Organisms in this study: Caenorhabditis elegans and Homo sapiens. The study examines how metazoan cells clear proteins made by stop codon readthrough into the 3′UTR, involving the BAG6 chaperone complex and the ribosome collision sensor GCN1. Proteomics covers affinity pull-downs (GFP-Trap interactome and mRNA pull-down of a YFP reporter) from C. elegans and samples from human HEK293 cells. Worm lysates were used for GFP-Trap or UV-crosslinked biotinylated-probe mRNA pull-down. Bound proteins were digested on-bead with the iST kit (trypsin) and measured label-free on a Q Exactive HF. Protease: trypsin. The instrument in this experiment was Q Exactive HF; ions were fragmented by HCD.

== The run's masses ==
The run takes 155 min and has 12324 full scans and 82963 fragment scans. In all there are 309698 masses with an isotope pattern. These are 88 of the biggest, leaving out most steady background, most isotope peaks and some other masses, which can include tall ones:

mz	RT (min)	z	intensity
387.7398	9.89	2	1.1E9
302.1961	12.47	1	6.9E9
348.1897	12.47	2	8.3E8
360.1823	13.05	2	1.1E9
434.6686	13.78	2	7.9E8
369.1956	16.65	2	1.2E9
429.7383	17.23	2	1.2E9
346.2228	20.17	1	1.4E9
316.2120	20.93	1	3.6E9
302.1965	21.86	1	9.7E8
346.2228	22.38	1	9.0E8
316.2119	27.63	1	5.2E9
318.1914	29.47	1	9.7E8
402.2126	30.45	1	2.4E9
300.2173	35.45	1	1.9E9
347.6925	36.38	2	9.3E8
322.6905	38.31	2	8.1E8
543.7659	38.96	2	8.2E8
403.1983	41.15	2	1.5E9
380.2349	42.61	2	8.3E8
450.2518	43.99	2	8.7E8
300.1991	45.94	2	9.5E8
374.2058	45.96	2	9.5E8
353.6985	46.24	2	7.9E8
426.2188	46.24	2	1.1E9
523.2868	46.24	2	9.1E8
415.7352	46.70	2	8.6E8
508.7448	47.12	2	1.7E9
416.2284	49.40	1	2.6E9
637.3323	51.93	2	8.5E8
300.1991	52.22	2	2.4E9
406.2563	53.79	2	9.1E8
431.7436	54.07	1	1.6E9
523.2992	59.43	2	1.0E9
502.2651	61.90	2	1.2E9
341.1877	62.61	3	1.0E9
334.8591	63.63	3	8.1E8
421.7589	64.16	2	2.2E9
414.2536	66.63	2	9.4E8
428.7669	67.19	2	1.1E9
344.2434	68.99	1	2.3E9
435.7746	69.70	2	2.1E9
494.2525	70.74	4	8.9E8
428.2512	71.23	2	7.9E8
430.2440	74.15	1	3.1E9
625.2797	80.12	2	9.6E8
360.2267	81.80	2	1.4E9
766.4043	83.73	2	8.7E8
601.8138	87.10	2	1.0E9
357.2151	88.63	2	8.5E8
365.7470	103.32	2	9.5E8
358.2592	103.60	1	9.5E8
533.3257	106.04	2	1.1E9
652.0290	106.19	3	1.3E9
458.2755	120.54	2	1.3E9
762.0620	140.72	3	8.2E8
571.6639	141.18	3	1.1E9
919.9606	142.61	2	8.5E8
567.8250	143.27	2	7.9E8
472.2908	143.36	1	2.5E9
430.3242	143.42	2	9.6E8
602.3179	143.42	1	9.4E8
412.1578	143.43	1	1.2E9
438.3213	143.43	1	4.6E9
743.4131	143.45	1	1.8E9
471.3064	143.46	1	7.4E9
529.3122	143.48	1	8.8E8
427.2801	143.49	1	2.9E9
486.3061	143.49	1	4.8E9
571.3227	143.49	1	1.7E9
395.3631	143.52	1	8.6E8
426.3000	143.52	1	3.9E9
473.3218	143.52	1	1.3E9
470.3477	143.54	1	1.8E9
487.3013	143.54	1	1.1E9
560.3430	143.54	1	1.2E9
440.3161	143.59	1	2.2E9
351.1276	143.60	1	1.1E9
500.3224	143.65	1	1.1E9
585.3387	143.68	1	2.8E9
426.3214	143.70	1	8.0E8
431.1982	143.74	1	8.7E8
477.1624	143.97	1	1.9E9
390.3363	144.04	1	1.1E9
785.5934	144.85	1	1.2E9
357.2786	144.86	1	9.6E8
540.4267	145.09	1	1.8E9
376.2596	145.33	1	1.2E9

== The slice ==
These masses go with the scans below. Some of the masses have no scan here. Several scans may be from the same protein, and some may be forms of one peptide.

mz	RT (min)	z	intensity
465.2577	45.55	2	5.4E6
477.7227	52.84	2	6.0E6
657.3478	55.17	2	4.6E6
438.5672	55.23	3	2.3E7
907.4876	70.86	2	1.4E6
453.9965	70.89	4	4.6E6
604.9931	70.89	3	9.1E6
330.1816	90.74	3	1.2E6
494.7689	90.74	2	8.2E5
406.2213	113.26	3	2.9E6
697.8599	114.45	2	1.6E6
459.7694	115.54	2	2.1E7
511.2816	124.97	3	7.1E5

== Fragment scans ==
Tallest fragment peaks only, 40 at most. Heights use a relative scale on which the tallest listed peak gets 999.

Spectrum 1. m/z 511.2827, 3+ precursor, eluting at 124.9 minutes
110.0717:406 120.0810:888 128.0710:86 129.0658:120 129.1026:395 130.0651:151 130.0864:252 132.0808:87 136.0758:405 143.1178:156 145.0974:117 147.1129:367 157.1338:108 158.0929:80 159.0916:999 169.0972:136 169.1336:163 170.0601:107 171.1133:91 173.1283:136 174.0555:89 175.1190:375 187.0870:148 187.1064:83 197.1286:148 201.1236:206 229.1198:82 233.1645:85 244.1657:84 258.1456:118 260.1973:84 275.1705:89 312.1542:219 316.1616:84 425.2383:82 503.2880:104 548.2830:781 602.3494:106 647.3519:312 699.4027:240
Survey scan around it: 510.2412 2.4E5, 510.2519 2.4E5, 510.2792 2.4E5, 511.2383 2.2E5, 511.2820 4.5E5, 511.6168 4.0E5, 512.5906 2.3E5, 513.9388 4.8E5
Proposed peptides: {"RYIDVWPVDLQK": 0.99}
Source protein: Solute carrier family 12 member 9 (CELE_T04B8.5, O44846)
Labelled peaks:
  129.1026 y1-18
  130.0864 y1-17
  136.0758 imm(Y)
  147.1129 y1
  159.0916 imm(W)
  169.1336 int. PV-28
  197.1286 int. PV
  201.1236 int. ID-28
  229.1198 int. ID
  258.1456 y2-17
  275.1705 y2
  312.1542 int. PVD
  425.2383 int. PVDL
  503.2880 y4
  548.2830 b4
  602.3494 y5
  647.3519 b5
  699.4027 y6

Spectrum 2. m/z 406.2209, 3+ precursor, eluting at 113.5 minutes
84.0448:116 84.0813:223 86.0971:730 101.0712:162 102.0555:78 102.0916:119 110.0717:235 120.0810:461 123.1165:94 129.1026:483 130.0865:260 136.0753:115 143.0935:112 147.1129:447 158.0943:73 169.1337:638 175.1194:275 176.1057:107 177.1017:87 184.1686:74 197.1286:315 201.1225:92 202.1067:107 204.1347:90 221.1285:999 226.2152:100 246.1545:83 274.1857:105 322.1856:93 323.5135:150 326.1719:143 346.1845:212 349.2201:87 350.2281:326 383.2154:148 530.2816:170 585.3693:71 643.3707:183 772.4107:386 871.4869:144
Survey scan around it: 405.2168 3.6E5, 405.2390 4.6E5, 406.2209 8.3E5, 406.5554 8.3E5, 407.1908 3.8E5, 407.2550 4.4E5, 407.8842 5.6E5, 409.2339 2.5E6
Proposed peptides: {"TFPVELFHAR": 0.99}
Source protein: Probable pre-mRNA-splicing factor ATP-dependent RNA helicase mog-1 (mog-1, P34498)
Labelled peaks:
  84.0448 imm(E-18)
  86.0971 imm(L/I)
  102.0555 imm(E)
  110.0717 imm(H)
  120.0810 imm(F)
  158.0943 y1-17
  169.1337 int. PV-28
  175.1194 y1
  197.1286 int. PV
  221.1285 a2
  246.1545 y2
  322.1856 y5^2
  323.5135 y8^3
  326.1719 int. PVE
  383.2154 y3
  530.2816 y4
  643.3707 y5
  772.4107 y6
  871.4869 y7

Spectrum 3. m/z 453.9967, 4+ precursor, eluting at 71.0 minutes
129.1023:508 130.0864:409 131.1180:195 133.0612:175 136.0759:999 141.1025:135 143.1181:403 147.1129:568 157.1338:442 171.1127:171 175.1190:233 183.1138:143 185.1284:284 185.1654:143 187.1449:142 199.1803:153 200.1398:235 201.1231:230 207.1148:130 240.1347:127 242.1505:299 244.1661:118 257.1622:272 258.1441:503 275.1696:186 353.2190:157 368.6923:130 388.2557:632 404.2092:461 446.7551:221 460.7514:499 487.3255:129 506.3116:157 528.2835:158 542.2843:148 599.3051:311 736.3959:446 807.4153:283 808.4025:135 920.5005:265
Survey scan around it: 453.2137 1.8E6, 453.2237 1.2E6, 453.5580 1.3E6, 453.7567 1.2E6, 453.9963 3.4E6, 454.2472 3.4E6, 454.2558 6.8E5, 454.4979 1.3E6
Proposed peptides: {"ALAHREELYNEVLQK": 0.99}
Source protein: J domain-containing protein (dnj-16, C1P627)
Labelled peaks:
  129.1023 y1-18
  130.0864 y1-17
  136.0759 imm(Y)
  147.1129 y1
  157.1338 a2
  185.1284 b2
  242.1505 int. LQ
  244.1661 y4^2
  257.1622 y2-18
  258.1441 y2-17
  275.1696 y2
  388.2557 y3
  404.2092 b7^2
  460.7514 b8^2
  487.3255 y4
  542.2843 b9^2
  599.3051 b10^2
  807.4153 b7
  920.5005 b8

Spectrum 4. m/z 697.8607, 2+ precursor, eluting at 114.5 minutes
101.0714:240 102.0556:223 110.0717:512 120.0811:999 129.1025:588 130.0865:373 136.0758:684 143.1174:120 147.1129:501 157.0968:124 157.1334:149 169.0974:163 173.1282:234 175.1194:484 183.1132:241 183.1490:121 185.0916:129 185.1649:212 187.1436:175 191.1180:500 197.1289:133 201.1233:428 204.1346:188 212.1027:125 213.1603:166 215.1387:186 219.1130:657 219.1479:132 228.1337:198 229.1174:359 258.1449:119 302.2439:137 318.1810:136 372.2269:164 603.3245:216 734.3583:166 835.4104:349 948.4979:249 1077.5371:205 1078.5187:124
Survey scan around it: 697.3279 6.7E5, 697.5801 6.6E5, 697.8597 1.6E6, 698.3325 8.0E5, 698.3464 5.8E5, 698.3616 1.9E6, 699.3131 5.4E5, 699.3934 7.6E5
Proposed peptides: {"AFVELTMSNNIR": 0.99}
Source protein: Solute carrier family 12 member 9 (CELE_T04B8.5, O44846)
Labelled peaks:
  102.0556 imm(E)
  120.0811 imm(F)
  175.1194 y1
  191.1180 a2
  219.1130 b2
  318.1810 b3
  603.3245 y5
  734.3583 y6
  835.4104 y7
  948.4979 y8
  1077.5371 y9

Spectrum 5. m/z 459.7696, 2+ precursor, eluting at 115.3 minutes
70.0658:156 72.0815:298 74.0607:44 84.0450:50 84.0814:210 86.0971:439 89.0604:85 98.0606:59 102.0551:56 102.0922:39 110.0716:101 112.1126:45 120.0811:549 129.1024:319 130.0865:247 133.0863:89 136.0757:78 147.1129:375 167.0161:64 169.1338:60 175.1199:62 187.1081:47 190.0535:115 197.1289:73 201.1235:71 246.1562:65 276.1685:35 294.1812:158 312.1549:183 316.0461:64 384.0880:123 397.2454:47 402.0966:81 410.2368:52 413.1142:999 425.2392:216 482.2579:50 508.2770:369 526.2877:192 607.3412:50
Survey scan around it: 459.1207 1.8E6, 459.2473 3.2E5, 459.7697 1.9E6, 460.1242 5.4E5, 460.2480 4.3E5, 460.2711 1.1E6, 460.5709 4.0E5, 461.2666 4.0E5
Proposed peptides: {"TVLPDVFK": 0.75, "anything else": 0.25}
Source protein: Uncharacterized protein (CELE_T27F6.10, A9UJP6), if the peptide is right
Labelled peaks:
  70.0658 imm(P)
  72.0815 imm(V)
  74.0607 a1
  84.0814 imm(K-17)
  86.0971 imm(L/I)
  120.0811 imm(F)
  129.1024 y1-18
  130.0865 y1-17
  147.1129 y1
  201.1235 b2
  276.1685 y2-18
  294.1812 y2
  312.1549 int. PDV
  425.2392 int. VLPD
  508.2770 y4
  526.2877 b5
  607.3412 b6-18

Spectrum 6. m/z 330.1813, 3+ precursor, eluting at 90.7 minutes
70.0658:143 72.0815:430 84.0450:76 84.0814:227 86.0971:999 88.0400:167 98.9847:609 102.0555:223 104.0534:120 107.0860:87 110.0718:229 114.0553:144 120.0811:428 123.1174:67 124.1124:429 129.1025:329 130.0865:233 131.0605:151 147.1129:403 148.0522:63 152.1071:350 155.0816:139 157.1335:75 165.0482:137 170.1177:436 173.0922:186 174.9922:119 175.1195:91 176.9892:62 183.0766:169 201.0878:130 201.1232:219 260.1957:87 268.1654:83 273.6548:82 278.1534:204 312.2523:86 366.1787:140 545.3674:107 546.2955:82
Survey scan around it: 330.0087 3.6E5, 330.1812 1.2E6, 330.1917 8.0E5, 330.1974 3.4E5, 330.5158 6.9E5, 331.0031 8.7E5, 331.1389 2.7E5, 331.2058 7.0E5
Proposed peptides: {"DIHVFVMK": 0.90}
Source protein: Isoform a of Cadherin-related hmr-1 (hmr-1, Q967F4-2)
Labelled peaks:
  72.0815 imm(V)
  84.0814 imm(K-17)
  86.0971 imm(L/I)
  88.0400 a1
  104.0534 imm(M)
  110.0718 imm(H)
  120.0811 imm(F)
  129.1025 y1-18
  130.0865 y1-17
  147.1129 y1
  201.1232 a2
  278.1534 y2
  366.1787 b3

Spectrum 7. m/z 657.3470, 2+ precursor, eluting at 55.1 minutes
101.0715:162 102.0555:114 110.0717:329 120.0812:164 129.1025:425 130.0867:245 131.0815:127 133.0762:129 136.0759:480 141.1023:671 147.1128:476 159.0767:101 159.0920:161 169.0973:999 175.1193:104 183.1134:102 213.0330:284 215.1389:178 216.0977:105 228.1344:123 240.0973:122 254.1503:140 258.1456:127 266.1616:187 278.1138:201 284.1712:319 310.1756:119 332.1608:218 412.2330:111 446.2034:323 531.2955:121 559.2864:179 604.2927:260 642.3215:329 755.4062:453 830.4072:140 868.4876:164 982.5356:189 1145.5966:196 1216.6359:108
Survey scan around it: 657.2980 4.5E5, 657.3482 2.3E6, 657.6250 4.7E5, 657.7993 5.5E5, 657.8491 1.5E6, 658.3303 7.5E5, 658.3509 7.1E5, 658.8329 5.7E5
Proposed peptides: {"PAYNIITEQHK": 0.99}
Source protein: MICOS complex subunit Mic10 (F54A3.5, Q9N4K0)
Labelled peaks:
  101.0715 imm(Q)
  102.0555 imm(E)
  110.0717 imm(H)
  129.1025 y1-18
  130.0867 y1-17
  136.0759 imm(Y)
  141.1023 a2
  147.1128 y1
  169.0973 b2
  215.1389 int. IT
  228.1344 int. NI
  266.1616 y2-18
  278.1138 int. YN
  284.1712 y2
  332.1608 b3
  412.2330 y3
  446.2034 b4
  531.2955 a5
  559.2864 b5
  642.3215 y5
  755.4062 y6
  868.4876 y7
  982.5356 y8
  1145.5966 y9
  1216.6359 y10

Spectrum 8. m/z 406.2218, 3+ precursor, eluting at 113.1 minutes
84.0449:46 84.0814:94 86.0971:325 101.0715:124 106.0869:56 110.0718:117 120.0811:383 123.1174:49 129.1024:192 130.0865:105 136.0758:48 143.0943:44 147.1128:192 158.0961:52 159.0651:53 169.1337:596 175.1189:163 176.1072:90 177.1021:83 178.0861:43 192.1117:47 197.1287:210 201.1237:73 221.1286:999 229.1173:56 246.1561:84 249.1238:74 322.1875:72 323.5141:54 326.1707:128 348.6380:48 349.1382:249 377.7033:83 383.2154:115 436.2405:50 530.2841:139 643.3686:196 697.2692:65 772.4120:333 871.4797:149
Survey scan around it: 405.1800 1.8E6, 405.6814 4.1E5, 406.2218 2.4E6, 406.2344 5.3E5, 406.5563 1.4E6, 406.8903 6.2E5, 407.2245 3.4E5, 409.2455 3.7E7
Same precursor as scan 2 and at about the same time. Recurring here: that scan's y2, y3, y4, y5, y5^2, y6, y7 and y8^3.
Proposed peptides: {"TFPVELFHAR": 0.99}
Source protein: Probable pre-mRNA-splicing factor ATP-dependent RNA helicase mog-1 (mog-1, P34498)
Labelled peaks:
  84.0449 imm(E-18)
  86.0971 imm(L/I)
  110.0718 imm(H)
  120.0811 imm(F)
  169.1337 int. PV-28
  175.1189 y1
  192.1117 y3^2
  197.1287 int. PV
  201.1237 int. VE-28
  221.1286 a2
  229.1173 int. VE
  246.1561 y2
  249.1238 b2
  322.1875 y5^2
  323.5141 y8^3
  326.1707 int. PVE
  377.7033 y6-18^2
  383.2154 y3
  436.2405 y7^2
  530.2841 y4
  643.3686 y5
  772.4120 y6
  871.4797 y7

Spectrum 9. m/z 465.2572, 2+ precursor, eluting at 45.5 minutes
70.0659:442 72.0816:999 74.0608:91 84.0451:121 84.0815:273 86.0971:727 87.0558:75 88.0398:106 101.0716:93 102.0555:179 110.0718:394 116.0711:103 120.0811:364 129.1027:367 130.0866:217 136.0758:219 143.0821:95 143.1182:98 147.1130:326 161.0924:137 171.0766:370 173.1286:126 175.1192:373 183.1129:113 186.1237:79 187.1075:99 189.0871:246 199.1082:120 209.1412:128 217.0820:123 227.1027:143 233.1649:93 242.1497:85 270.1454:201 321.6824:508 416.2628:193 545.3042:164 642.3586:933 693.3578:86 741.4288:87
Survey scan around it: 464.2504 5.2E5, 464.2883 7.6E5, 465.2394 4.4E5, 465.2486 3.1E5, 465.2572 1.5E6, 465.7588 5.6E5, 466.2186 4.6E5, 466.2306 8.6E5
Proposed peptides: {"STVPEIQR": 0.99}
Source protein: Probable pre-mRNA-splicing factor ATP-dependent RNA helicase mog-1 (mog-1, P34498)
Labelled peaks:
  70.0659 imm(P)
  72.0816 imm(V)
  74.0608 imm(T)
  84.0451 imm(E-18)
  86.0971 imm(L/I)
  101.0716 imm(Q)
  102.0555 imm(E)
  161.0924 a2
  171.0766 b2-18
  175.1192 y1
  189.0871 b2
  199.1082 int. PE-28
  227.1027 int. PE
  242.1497 int. IQ
  270.1454 b3-18
  321.6824 y5^2
  416.2628 y3
  545.3042 y4
  642.3586 y5
  741.4288 y6

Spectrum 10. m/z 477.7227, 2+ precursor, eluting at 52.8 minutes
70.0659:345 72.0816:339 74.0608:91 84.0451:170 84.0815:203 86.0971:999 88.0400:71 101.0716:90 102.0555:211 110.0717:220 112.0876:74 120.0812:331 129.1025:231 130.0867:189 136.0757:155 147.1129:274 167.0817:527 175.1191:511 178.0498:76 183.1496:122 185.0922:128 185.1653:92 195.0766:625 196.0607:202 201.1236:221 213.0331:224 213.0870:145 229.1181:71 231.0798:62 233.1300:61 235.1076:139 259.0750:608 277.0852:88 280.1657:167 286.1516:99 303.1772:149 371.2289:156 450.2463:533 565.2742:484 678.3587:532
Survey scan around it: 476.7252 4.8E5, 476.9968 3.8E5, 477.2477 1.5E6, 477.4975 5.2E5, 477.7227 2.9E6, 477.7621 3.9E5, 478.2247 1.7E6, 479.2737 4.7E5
Proposed peptides: {"EM[Oxidation]LDFQR": 0.95}
Source protein: J domain-containing protein (dnj-16, C1P627)
Labelled peaks:
  84.0451 imm(E-18)
  86.0971 imm(L/I)
  88.0400 imm(D)
  101.0716 imm(Q)
  102.0555 a1
  112.0876 imm(R-17)
  120.0812 imm(F)
  175.1191 y1
  201.1236 int. LD-28
  213.0870 b2-64
  229.1181 int. LD
  259.0750 b2-18
  277.0852 b2
  286.1516 y2-17
  303.1772 y2
  450.2463 y3
  565.2742 y4
  678.3587 y5

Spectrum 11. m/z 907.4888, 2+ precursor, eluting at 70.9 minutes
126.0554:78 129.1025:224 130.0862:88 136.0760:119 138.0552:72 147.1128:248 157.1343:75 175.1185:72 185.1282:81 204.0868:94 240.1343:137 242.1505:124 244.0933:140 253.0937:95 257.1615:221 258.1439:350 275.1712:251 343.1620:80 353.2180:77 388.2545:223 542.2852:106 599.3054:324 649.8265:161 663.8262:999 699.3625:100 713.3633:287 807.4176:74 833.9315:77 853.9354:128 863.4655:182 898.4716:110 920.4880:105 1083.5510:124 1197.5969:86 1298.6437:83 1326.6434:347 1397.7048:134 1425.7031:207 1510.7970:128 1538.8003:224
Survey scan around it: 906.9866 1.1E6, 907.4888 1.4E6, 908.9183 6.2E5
Proposed peptides: {"ALAHREELYNEVLQK at M+1": 0.99}
Source protein: J domain-containing protein (dnj-16, C1P627)
Labelled peaks:
  129.1025 y1-18
  130.0862 y1-17
  136.0760 imm(Y)
  147.1128 y1
  157.1343 a2
  185.1282 b2
  242.1505 int. LQ
  244.0933 int. NE
  257.1615 y2-18
  258.1439 y2-17
  275.1712 y2
  343.1620 int. NEV
  388.2545 y3
  542.2852 b9^2
  599.3054 b10^2
  663.8262 b11^2
  713.3633 b12^2
  807.4176 b7
  833.9315 b14^2
  898.4716 parent-17^2
  920.4880 b8
  1083.5510 b9
  1197.5969 b10
  1298.6437 a11
  1326.6434 b11
  1425.7031 b12
  1510.7970 a13
  1538.8003 b13

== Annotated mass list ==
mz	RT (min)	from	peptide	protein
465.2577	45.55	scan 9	STVPEIQR	mog-1
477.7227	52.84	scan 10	EM[Oxidation]LDFQR	dnj-16
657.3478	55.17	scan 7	PAYNIITEQHK	F54A3.5
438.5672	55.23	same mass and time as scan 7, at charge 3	PAYNIITEQHK	F54A3.5
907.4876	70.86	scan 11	ALAHREELYNEVLQK at M+1	dnj-16
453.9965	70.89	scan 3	ALAHREELYNEVLQK	dnj-16
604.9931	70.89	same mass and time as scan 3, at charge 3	ALAHREELYNEVLQK	dnj-16
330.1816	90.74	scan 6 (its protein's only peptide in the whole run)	DIHVFVMK	hmr-1 (rests on one peptide)
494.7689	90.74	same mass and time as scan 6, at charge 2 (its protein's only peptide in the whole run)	DIHVFVMK	hmr-1 (rests on one peptide)
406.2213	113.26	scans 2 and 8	TFPVELFHAR	mog-1
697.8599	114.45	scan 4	AFVELTMSNNIR	Solute carrier family 12 member 9 (O44846)
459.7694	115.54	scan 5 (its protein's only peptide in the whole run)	TVLPDVFK (uncertain)	Uncharacterized protein (A9UJP6), if the peptide is right (rests on one peptide)
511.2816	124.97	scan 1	RYIDVWPVDLQK	Solute carrier family 12 member 9 (O44846)

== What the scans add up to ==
- Scans 1 and 4: 2 peptides of Solute carrier family 12 member 9 (CELE_T04B8.5, O44846). These scans cover residues 650-661 and 777-788 of its 952 residues.
- Scans 2, 8 and 9: 2 peptides of Probable pre-mRNA-splicing factor ATP-dependent RNA helicase mog-1 (mog-1, P34498). These scans cover residues 618-627 and 791-798 of its 1131 residues.
- Scans 3, 10 and 11: 2 peptides of J domain-containing protein (dnj-16, C1P627). These scans cover residues 326-332 and 358-372 of its 395 residues.